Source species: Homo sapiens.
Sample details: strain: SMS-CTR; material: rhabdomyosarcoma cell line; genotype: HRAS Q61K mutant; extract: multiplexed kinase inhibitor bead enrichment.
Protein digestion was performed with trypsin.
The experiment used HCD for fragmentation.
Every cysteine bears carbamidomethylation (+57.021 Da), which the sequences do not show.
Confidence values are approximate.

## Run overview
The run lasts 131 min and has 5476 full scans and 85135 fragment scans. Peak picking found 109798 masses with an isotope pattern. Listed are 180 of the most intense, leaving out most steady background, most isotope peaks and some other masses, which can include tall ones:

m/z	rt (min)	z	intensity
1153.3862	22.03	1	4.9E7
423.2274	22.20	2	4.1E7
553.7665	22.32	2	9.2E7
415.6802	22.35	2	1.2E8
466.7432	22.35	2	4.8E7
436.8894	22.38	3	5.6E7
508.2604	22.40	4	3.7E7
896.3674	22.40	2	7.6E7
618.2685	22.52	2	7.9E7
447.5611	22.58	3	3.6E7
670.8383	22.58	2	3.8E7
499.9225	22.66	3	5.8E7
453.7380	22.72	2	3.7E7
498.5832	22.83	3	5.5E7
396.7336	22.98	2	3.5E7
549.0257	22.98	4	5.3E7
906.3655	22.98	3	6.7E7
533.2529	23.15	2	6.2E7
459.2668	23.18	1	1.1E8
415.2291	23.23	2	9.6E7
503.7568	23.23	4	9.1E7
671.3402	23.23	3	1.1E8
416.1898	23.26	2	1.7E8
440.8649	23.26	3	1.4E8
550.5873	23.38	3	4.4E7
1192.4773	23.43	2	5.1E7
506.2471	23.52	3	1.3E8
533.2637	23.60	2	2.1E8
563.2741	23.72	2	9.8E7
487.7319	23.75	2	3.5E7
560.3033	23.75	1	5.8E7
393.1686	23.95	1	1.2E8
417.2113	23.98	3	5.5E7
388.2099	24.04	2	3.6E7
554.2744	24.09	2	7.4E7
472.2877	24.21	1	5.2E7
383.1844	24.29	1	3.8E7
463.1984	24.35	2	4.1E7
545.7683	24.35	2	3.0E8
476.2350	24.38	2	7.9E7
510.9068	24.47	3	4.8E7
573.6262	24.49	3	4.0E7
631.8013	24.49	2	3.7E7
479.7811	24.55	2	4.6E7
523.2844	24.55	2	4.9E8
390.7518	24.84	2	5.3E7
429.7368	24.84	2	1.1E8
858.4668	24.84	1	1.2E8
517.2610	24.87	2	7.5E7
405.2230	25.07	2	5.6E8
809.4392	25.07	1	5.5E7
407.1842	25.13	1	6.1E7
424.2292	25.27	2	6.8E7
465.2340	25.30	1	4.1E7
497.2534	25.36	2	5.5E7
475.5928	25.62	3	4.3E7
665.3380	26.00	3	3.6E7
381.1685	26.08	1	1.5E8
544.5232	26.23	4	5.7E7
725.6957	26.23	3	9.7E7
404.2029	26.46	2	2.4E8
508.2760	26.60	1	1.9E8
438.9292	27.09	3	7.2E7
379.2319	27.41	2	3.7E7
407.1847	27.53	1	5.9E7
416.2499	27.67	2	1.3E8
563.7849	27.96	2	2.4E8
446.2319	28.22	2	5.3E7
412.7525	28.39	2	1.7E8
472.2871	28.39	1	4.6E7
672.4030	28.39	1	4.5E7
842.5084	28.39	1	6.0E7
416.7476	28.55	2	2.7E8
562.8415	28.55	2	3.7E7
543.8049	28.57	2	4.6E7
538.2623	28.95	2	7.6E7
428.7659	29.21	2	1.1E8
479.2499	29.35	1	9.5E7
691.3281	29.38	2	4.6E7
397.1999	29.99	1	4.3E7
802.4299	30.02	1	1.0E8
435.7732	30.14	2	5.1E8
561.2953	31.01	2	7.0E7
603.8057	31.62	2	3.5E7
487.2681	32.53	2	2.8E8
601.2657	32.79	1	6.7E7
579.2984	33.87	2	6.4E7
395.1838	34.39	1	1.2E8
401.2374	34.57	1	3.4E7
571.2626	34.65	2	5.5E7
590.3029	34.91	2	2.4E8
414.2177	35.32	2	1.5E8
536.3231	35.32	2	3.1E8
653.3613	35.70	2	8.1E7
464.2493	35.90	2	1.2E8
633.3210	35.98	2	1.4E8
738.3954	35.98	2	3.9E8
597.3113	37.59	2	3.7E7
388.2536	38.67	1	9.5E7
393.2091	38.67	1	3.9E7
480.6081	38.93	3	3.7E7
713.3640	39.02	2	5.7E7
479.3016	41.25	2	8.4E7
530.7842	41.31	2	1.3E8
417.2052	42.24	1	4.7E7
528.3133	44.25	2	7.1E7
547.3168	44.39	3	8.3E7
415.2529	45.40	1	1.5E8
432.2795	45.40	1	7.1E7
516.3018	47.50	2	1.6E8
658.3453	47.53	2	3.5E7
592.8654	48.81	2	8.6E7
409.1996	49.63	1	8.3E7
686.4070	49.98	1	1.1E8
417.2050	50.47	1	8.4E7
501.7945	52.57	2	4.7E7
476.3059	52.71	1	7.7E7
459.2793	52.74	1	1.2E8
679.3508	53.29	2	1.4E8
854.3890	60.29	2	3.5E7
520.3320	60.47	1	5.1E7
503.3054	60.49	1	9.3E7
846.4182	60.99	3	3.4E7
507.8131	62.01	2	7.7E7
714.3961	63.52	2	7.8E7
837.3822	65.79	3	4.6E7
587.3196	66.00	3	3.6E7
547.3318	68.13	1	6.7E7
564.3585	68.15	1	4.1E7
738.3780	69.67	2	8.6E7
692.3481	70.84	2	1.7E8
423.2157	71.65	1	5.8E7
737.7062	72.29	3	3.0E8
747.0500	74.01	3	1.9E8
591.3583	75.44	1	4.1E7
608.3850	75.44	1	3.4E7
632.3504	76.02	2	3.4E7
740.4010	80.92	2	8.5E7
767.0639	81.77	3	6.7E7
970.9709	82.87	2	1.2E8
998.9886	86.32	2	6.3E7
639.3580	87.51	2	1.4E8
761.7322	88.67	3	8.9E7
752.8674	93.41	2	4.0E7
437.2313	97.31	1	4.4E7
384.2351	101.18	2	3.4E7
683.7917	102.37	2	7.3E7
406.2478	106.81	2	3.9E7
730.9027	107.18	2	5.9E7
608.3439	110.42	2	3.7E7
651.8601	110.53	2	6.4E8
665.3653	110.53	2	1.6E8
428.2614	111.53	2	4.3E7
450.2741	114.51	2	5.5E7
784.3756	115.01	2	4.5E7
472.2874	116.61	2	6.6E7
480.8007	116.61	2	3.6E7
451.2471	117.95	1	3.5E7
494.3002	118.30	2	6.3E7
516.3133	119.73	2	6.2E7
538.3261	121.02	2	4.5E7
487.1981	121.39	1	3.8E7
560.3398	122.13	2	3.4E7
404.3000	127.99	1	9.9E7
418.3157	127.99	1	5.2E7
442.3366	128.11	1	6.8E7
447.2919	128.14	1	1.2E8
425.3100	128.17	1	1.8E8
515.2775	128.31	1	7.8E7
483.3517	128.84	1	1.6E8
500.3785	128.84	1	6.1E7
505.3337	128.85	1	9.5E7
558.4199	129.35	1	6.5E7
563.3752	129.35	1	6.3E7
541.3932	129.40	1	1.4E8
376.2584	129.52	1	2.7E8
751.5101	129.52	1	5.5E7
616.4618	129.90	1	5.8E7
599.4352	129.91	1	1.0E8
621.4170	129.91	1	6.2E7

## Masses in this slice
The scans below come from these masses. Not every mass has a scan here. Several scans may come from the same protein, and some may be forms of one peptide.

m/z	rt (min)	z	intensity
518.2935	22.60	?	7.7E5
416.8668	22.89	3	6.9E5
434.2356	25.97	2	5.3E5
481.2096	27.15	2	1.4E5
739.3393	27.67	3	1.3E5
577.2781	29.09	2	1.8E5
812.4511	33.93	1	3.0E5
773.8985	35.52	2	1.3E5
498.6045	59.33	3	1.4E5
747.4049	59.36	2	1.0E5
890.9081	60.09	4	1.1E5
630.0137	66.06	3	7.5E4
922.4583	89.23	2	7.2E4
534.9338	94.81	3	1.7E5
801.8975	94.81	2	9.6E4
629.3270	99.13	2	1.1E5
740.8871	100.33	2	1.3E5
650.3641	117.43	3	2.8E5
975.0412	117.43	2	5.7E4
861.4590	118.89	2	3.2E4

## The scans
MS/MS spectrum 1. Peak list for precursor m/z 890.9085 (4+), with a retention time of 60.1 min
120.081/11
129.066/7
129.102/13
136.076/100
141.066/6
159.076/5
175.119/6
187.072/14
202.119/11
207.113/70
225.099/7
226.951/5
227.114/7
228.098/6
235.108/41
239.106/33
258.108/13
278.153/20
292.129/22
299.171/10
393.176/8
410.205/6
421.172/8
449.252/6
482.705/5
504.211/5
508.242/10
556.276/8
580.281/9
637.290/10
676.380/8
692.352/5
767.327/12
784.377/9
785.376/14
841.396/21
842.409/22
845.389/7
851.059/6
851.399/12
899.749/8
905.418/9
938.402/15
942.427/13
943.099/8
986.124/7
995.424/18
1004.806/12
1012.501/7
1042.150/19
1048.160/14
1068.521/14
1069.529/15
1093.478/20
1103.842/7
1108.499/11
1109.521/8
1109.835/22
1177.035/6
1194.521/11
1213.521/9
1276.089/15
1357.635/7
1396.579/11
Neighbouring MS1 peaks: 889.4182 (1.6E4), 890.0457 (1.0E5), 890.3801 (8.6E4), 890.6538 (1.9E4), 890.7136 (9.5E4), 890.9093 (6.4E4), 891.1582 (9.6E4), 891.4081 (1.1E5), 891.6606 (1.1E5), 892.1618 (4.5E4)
Ions assigned: 278.153 y2 | 508.242 y4 | 637.290 y5 | 1093.478 y9 | 1194.521 y10 | 1396.579 y12 | 767.327 y13^2 | 938.402 y17^2 | 995.424 y18^2 | 1108.499 y20^2 | 1177.035 y21^2 | 1276.089 y23^2 | 851.059 y23^3 | 1357.635 y24^2 | 905.418 y24^3 | 1004.806 y27^3 | 1109.521 y30^3 | 235.108 b2 | 292.129 b3 | 421.172 b4 | 129.102 y1-H2O | 207.113 a2 | 393.176 a4 | 129.066 int. AG | 141.066 int. SA-H2O | 159.076 int. SA | 187.072 int. GE | 225.099 int. SH | 258.108 int. EQ | 299.171 int. QGL | 449.252 int. PTHL | 676.380 int. PTHLIN | 136.076 imm(Y) | 851.399 y23^3+i
Putative peptide: YAGEQGLQYPTHLINPSASHSDTPETEETEMK - 0.99
Protein: Serine/threonine-protein kinase D1 (PRKD1, Q15139)

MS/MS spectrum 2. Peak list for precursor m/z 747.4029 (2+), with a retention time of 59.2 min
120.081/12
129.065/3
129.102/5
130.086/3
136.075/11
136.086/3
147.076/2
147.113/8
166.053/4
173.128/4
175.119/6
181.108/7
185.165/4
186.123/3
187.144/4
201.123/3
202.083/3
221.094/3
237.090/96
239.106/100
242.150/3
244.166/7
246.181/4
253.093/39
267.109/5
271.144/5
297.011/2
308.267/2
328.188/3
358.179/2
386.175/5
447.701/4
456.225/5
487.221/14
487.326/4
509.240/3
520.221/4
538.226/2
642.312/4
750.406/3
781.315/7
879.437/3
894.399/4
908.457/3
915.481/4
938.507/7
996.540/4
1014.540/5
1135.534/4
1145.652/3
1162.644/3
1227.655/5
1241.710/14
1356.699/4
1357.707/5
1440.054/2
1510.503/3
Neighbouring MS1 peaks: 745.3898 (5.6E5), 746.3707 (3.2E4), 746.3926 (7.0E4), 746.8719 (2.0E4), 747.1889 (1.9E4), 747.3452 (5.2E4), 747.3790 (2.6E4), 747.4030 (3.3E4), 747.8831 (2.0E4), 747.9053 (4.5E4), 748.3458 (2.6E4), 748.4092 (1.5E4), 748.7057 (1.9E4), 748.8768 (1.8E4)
Ions assigned: 147.113 y1 | 246.181 y2 | 487.326 y4 | 1241.710 y11 | 253.093 b2 | 538.226 b5 | 781.315 b7 | 894.399 b8 | 447.701 b8^2 | 1135.534 b10 | 129.102 y1-H2O | 130.086 y1-NH3 | 642.312 int. PTSENI
Putative peptide: HDPTSENILQLVK - 0.99
Protein: Serine/threonine-protein kinase D1 (PRKD1, Q15139)

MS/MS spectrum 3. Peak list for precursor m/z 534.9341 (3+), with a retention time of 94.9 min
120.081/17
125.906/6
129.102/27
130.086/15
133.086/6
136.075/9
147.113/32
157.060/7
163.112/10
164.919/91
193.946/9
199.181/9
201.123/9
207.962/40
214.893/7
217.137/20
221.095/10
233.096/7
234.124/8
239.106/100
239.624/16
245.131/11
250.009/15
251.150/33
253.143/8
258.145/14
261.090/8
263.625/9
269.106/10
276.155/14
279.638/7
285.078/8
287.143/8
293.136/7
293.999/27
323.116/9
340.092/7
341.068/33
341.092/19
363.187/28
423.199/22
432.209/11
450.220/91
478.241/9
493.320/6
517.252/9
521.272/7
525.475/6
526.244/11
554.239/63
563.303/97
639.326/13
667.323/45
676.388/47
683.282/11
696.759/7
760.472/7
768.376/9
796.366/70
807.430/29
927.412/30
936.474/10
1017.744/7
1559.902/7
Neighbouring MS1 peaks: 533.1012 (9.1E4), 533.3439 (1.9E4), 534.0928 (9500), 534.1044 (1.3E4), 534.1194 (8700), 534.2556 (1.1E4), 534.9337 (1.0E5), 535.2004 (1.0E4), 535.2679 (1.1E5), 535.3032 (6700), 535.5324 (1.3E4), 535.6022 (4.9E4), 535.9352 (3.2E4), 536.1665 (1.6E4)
Ions assigned: 147.113 y1 | 276.155 y2 | 363.187 y3 | 450.220 y4 | 563.303 y5 | 676.388 y6 | 807.430 y7 | 936.474 y8 | 251.150 b2 | 423.199 b4 | 554.239 b5 | 667.323 b6 | 796.366 b7 | 927.412 b8 | 129.102 y1-H2O | 130.086 y1-NH3 | 258.145 y2-H2O | 432.209 y4-H2O | 526.244 a5 | 639.326 a6 | 768.376 a7 | 201.123 int. LS | 217.137 int. ML-CO | 233.096 int. EM-CO | 245.131 int. ML | 261.090 int. EM
Putative peptide: LHGDMLEMILSSEK - 0.99
Protein: Serine/threonine-protein kinase D1 (PRKD1, Q15139) (or a close relative)

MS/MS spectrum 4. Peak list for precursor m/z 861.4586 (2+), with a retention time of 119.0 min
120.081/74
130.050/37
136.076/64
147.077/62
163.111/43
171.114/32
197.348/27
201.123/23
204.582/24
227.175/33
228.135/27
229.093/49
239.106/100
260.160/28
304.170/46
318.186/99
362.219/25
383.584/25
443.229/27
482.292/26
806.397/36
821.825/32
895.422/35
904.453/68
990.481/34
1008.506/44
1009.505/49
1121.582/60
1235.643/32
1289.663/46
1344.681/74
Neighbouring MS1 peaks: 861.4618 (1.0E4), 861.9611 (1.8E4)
Ions assigned: 147.077 y1 | 260.160 y2 | 895.422 b8 | 1008.506 b9 | 1121.582 b10 | 1235.643 b11 | 130.050 y1-NH3 | 990.481 b9-H2O | 1009.505 b9+i
Putative peptide: EISHEAIDLINNLLQ - 0.90
Protein: Serine/threonine-protein kinase D1 (PRKD1, Q15139)

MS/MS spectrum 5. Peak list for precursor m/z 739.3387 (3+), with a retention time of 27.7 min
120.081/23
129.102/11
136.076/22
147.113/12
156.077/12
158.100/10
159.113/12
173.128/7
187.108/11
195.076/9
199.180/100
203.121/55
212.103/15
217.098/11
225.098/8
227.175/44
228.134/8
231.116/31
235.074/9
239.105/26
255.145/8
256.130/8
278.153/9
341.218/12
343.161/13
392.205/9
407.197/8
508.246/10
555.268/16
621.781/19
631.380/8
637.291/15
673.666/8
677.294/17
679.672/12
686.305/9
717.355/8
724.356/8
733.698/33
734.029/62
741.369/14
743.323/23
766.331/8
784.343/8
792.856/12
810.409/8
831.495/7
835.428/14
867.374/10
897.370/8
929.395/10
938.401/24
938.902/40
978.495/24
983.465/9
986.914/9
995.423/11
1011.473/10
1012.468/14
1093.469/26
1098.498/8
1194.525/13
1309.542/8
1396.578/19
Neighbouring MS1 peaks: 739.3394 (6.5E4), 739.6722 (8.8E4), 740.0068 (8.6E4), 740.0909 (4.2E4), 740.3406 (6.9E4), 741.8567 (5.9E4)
Against scan 1, the neutral mass is about 1344.61 Da lighter. The peaks in common include that scan's y2, y4, y5, y9, y10, y12, y17^2 and y18^2.
Ions assigned: 147.113 y1 | 278.153 y2 | 407.197 y3 | 508.246 y4 | 637.291 y5 | 766.331 y6 | 867.374 y7 | 1093.469 y9 | 1194.525 y10 | 1309.542 y11 | 1396.578 y12 | 938.401 y17^2 | 995.423 y18^2 | 227.175 b2 | 341.218 b3 | 129.102 y1-H2O | 929.395 y17-H2O^2 | 986.914 y18-NH3^2 | 199.180 a2 | 256.130 int. PSA | 343.161 int. PSAS | 938.902 y17^2+i
Putative peptide: LINPSASHSDTPETEETEMK - 0.99
Protein: Serine/threonine-protein kinase D1 (PRKD1, Q15139)

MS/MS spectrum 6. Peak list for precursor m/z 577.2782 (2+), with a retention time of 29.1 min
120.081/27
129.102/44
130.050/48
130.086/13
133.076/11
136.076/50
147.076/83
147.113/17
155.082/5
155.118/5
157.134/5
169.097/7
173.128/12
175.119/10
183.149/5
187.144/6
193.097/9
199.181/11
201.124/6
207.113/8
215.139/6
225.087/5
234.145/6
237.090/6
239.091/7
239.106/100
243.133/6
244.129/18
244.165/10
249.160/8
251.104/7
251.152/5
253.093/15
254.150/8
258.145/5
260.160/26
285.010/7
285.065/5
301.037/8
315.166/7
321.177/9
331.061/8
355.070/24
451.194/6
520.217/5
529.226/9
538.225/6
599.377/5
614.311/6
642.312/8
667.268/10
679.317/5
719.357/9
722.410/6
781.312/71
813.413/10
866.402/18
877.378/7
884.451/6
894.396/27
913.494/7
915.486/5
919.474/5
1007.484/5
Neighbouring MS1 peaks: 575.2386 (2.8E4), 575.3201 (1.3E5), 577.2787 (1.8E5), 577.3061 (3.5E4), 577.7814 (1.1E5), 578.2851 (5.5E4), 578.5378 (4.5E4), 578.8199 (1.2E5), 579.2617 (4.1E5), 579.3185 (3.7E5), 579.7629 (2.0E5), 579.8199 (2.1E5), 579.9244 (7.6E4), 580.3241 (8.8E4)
Relative to scan 2, this peptide measures about 340.25 Da lighter. Shared peaks include scan 2's b2, b5, b7 and b8. Shifted by that mass: scan 2's y4 to 147.076 (y1 here).
Ions assigned: 147.076 y1 | 260.160 y2 | 253.093 b2 | 451.194 b4 | 538.225 b5 | 667.268 b6 | 781.312 b7 | 894.396 b8 | 1007.484 b9 | 130.050 y1-NH3 | 243.133 y2-NH3 | 520.217 b5-H2O | 866.402 a8 | 529.226 int. PTSEN | 642.312 int. PTSENI
Putative peptide: HDPTSENILQ - 0.99
Protein: Serine/threonine-protein kinase D1 (PRKD1, Q15139)

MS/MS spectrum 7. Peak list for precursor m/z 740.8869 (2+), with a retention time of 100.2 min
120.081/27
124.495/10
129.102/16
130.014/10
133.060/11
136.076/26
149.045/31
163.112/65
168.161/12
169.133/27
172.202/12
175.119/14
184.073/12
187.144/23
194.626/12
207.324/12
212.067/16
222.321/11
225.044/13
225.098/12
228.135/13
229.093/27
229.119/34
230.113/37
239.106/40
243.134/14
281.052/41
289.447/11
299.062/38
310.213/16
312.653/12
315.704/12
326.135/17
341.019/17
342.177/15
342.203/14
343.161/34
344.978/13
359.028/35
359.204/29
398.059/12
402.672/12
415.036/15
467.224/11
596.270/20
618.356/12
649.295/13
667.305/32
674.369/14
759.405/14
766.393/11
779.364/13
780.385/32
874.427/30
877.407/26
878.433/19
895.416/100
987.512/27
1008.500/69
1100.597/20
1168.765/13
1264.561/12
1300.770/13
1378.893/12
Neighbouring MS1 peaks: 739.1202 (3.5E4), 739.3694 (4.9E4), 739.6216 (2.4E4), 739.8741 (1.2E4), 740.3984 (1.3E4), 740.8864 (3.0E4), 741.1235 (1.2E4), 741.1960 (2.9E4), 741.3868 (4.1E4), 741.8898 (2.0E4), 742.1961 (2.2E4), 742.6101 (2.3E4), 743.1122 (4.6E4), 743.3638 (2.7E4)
Ions assigned: 243.134 b2 | 467.224 b4 | 596.270 b5 | 667.305 b6 | 780.385 b7 | 895.416 b8 | 1008.500 b9 | 228.135 y2-H2O | 229.119 y2-NH3 | 342.177 y3-H2O | 343.161 y3-NH3 | 649.295 b6-H2O | 877.407 b8-H2O | 342.203 int. IDL
Putative peptide: EISHEAIDLINNL - 0.99
Protein: Serine/threonine-protein kinase D1 (PRKD1, Q15139)

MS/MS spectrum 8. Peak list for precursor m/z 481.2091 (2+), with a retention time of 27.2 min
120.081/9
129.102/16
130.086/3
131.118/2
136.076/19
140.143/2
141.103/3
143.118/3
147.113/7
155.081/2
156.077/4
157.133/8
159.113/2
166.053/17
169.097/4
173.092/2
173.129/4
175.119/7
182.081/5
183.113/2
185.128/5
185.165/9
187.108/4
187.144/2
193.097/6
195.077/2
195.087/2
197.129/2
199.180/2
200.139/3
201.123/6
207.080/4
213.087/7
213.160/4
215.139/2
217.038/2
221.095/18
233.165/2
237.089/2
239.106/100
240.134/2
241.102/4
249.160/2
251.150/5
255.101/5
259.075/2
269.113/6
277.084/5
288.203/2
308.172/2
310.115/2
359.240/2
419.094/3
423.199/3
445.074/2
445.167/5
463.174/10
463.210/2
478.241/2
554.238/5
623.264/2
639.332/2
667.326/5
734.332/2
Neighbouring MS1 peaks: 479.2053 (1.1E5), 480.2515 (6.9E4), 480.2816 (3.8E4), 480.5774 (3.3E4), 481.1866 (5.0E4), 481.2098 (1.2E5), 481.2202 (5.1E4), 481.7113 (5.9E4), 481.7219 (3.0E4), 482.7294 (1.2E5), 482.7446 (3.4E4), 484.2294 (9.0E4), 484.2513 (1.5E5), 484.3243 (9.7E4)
Relative to scan 3, this peptide measures about 641.38 Da lighter. Shared peaks include that scan's b2, b4, b5 and b6. Shifted by that mass: scan 3's y7 to 166.053 (y1 here).
Ions assigned: 166.053 y1 | 251.150 b2 | 308.172 b3 | 423.199 b4 | 554.238 b5 | 667.326 b6 | 277.084 y2-H2O | 639.332 a6
Putative peptide: LHGDMLEM[+15.9949] - 0.85
Protein: Serine/threonine-protein kinase D1 (PRKD1, Q15139) (or a close relative)

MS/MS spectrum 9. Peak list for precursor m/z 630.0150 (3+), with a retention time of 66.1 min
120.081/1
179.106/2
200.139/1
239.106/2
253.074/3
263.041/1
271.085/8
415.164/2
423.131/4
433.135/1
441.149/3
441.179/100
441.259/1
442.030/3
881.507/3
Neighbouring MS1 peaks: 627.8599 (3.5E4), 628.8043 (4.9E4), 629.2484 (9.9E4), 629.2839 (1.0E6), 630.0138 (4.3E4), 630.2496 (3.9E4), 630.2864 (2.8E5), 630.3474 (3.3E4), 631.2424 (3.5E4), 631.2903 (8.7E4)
Ions assigned: 881.507 y8 | 441.259 y8^2 | 200.139 a2
Putative peptide: NIQANGPQIAPPNAILEK - 0.50
Protein: Ceramide synthase 6 (CERS6, Q6ZMG9), if the peptide is right

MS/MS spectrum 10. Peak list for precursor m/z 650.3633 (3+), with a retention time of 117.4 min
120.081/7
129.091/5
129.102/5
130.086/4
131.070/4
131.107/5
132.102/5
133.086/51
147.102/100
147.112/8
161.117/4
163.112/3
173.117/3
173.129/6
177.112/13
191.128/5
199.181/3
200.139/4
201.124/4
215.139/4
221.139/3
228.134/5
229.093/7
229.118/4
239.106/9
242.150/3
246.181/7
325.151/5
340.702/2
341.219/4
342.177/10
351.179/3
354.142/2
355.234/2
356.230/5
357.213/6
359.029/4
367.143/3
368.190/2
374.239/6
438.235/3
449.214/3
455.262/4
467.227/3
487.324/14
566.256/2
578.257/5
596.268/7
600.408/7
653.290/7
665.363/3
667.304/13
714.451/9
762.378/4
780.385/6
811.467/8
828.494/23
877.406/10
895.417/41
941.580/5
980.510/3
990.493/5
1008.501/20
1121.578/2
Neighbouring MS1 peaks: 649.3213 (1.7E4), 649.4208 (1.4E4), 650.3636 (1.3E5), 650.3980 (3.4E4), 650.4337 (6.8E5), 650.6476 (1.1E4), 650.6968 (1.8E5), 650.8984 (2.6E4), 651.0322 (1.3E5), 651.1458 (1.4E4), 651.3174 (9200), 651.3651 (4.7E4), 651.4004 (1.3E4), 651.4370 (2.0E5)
Relative to scan 4, the neutral mass is about 227.17 Da heavier. Recurring here: scan 4's b8, b9 and b10. Shifted by that mass: that scan's y1 to 374.239 (y3 here), y2 to 487.324 (y4 here).
Ions assigned: 147.112 y1 | 246.181 y2 | 374.239 y3 | 487.324 y4 | 600.408 y5 | 714.451 y6 | 828.494 y7 | 941.580 y8 | 467.227 b4 | 596.268 b5 | 667.304 b6 | 780.385 b7 | 895.417 b8 | 1008.501 b9 | 1121.578 b10 | 129.102 y1-H2O | 130.086 y1-NH3 | 356.230 y3-H2O | 357.213 y3-NH3 | 811.467 y7-NH3 | 449.214 b4-H2O | 578.257 b5-H2O | 325.151 b6-H2O^2 | 762.378 b7-H2O | 877.406 b8-H2O | 990.493 b9-H2O | 215.139 a2 | 980.510 a9 | 173.129 int. IS-CO | 200.139 int. IN-CO | 201.124 int. IS | 228.134 int. IN | 229.093 int. NN | 229.118 int. ID | 242.150 int. LQ | 341.219 int. LIN | 342.177 int. INN | 354.142 int. SHE | 355.234 int. LLQ | 455.262 int. LINN
Putative peptide: EISHEAIDLINNLLQVK - 0.99
Protein: Serine/threonine-protein kinase D1 (PRKD1, Q15139)

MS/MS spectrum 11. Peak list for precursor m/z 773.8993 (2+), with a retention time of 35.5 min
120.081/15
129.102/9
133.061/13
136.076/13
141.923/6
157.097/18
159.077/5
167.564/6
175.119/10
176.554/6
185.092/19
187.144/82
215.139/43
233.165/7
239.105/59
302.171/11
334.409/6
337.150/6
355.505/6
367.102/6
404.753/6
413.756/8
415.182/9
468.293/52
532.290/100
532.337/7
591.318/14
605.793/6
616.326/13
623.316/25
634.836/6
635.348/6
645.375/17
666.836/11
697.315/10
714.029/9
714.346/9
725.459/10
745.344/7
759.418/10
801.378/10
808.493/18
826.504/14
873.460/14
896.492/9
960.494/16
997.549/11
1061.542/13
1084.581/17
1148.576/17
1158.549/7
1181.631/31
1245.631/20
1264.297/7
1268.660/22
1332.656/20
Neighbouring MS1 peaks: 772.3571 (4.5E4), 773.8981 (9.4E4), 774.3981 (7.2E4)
Ions assigned: 175.119 y1 | 532.290 y4 | 645.375 y5 | 759.418 y6 | 873.460 y7 | 960.494 y8 | 1061.542 y9 | 1148.576 y10 | 1245.631 y11 | 623.316 y11^2 | 1332.656 y12 | 666.836 y12^2 | 215.139 b2 | 302.171 b3 | 468.293 y4-CH4SO | 896.492 y8-CH4SO | 997.549 y9-CH4SO | 1084.581 y10-CH4SO | 1181.631 y11-CH4SO | 591.318 y11-CH4SO^2 | 1268.660 y12-CH4SO | 634.836 y12-CH4SO^2 | 187.144 a2 | 157.097 int. SP-CO | 185.092 int. SP
Putative peptide: TISPSTSNNIPLM[+15.9949]R - 0.99
Protein: Serine/threonine-protein kinase D1 (PRKD1, Q15139) (or a close relative)

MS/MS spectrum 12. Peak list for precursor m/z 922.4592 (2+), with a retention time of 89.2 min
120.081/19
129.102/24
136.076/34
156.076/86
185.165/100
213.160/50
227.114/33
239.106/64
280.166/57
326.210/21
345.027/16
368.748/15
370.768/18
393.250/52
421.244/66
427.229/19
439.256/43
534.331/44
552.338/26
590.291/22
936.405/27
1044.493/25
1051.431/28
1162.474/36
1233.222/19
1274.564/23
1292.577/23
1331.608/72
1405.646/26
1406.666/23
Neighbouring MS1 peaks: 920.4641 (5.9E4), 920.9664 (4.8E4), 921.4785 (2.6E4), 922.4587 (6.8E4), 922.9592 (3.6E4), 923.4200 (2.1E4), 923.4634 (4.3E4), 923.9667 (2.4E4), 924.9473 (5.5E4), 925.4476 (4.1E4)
Ions assigned: 156.076 y1 | 227.114 y2 | 427.229 y4 | 590.291 y5 | 936.405 y9 | 1051.431 y10 | 1292.577 y12 | 1405.646 y13 | 439.256 b4 | 552.338 b5 | 1274.564 y12-H2O | 421.244 b4-H2O | 534.331 b5-H2O | 185.165 int. VL-CO | 213.160 int. VL | 136.076 imm(Y)
Putative peptide: EPVLLLQDSSGDYSLAH - 0.99
Protein: Serine/threonine-protein kinase D1 (PRKD1, Q15139)

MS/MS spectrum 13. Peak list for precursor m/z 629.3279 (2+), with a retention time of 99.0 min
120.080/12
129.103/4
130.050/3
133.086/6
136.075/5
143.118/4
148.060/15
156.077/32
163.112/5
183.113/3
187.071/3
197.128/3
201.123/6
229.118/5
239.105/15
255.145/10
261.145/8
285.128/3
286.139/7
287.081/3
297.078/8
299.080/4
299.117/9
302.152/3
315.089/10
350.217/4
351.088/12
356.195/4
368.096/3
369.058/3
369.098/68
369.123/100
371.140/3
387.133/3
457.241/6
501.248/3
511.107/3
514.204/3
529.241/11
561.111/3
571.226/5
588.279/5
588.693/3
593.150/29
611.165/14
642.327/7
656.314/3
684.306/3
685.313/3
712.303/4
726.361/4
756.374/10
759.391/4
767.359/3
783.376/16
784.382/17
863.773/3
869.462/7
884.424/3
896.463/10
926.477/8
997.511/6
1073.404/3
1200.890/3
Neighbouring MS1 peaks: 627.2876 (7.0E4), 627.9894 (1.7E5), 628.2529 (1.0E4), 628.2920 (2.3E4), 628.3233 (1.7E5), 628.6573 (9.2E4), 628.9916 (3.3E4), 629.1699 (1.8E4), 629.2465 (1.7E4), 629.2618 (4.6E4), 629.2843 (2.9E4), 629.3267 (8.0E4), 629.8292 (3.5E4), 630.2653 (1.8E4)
Ions assigned: 148.060 y1 | 261.145 y2 | 529.241 b4 | 642.327 b5 | 756.374 b6 | 869.462 b7 | 926.477 b8 | 997.511 b9 | 130.050 y1-H2O | 501.248 a4 | 136.075 imm(Y)
Putative peptide: DYIHINIGALE - 0.90
Protein: Probable ATP-dependent RNA helicase DDX5 (DDX5, P17844)

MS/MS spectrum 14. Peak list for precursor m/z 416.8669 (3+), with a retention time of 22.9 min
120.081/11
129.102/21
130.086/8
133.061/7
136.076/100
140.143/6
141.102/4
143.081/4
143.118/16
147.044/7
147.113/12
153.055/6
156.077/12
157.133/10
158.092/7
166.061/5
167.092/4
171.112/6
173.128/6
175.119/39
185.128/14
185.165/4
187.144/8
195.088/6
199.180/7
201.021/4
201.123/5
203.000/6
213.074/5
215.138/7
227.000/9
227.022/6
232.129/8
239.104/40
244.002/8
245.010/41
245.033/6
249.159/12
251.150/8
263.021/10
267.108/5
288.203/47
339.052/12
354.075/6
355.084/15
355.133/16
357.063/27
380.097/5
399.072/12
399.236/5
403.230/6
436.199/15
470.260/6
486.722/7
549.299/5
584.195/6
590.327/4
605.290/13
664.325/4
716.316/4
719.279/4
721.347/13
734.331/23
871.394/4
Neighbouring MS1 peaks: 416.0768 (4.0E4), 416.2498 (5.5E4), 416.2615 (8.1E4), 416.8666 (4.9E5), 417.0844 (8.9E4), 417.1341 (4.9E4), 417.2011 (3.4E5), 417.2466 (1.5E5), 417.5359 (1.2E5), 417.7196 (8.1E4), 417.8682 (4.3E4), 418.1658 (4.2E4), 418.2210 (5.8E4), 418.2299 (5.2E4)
Ions assigned: 175.119 y1 | 288.203 y2 | 403.230 y3 | 605.290 y5 | 734.331 y6 | 871.394 y7 | 436.199 y7^2 | 486.722 y8^2 | 158.092 y1-NH3 | 716.316 y6-H2O | 249.159 a2 | 136.076 imm(Y)
Putative peptide: YITHESDDLR - 0.99
Protein: Serine/threonine-protein kinase D1 (PRKD1, Q15139)

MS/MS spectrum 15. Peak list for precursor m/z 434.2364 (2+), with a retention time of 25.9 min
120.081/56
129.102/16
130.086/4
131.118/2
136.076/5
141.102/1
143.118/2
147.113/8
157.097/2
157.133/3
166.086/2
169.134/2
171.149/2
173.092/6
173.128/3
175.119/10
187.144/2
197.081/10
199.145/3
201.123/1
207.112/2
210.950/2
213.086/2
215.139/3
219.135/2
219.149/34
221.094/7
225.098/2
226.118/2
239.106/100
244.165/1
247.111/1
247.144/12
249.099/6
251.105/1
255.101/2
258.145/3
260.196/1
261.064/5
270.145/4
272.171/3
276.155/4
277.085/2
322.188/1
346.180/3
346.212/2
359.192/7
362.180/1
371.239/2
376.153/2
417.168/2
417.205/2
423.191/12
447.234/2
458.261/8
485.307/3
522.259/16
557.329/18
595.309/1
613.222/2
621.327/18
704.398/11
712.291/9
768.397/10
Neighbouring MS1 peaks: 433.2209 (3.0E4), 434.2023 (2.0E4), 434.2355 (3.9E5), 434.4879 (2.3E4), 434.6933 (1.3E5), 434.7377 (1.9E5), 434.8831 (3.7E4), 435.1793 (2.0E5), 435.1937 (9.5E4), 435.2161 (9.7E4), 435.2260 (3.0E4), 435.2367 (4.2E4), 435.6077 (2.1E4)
Ions assigned: 147.113 y1 | 276.155 y2 | 423.191 y3 | 522.259 y4 | 621.327 y5 | 768.397 y6 | 247.144 b2 | 346.212 b3 | 129.102 y1-H2O | 130.086 y1-NH3 | 258.145 y2-H2O | 359.192 y3-CH4SO | 458.261 y4-CH4SO | 557.329 y5-CH4SO | 704.398 y6-CH4SO | 219.149 a2 | 346.180 int. VVM[+15.9949] | 376.153 int. VM[+15.9949]E | 120.081 imm(F)
Putative peptide: VFVVM[+15.9949]EK - 0.99
Protein: Serine/threonine-protein kinase D1 (PRKD1, Q15139) (or a close relative)

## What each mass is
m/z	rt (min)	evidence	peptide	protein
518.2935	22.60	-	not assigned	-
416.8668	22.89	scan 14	YITHESDDLR	PRKD1
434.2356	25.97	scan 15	VFVVM[+15.9949]EK	PRKD1 (or a close relative)
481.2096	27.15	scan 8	LHGDMLEM[+15.9949]	PRKD1 (or a close relative)
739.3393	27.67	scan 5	LINPSASHSDTPETEETEMK	PRKD1
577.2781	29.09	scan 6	HDPTSENILQ	PRKD1
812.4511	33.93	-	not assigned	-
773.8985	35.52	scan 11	TISPSTSNNIPLM[+15.9949]R	PRKD1 (or a close relative)
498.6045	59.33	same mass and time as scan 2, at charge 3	HDPTSENILQLVK	PRKD1
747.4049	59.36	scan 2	HDPTSENILQLVK	PRKD1
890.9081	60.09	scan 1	YAGEQGLQYPTHLINPSASHSDTPETEETEMK	PRKD1
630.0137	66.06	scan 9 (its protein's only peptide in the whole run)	NIQANGPQIAPPNAILEK (only a guess)	CERS6, if the peptide is right (rests on one peptide)
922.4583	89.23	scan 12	EPVLLLQDSSGDYSLAH	PRKD1
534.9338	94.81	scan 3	LHGDMLEMILSSEK	PRKD1 (or a close relative)
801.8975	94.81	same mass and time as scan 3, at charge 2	LHGDMLEMILSSEK	PRKD1 (or a close relative)
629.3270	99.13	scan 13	DYIHINIGALE	DDX5
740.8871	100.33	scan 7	EISHEAIDLINNL	PRKD1
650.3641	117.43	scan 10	EISHEAIDLINNLLQVK	PRKD1
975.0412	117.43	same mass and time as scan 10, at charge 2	EISHEAIDLINNLLQVK	PRKD1
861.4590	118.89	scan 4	EISHEAIDLINNLLQ	PRKD1

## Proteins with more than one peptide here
- Scans 1, 2, 3, 4, 5, 6, 7, 8, 10, 11, 12, 14 and 15: 13 peptides of Serine/threonine-protein kinase D1 (PRKD1, Q15139). These scans cover residues 60-76, 106-118, 395-408, 655-675, 807-823, 859-868 and 872-903 of its 912 residues. 4 of the peptides could also come from a close relative.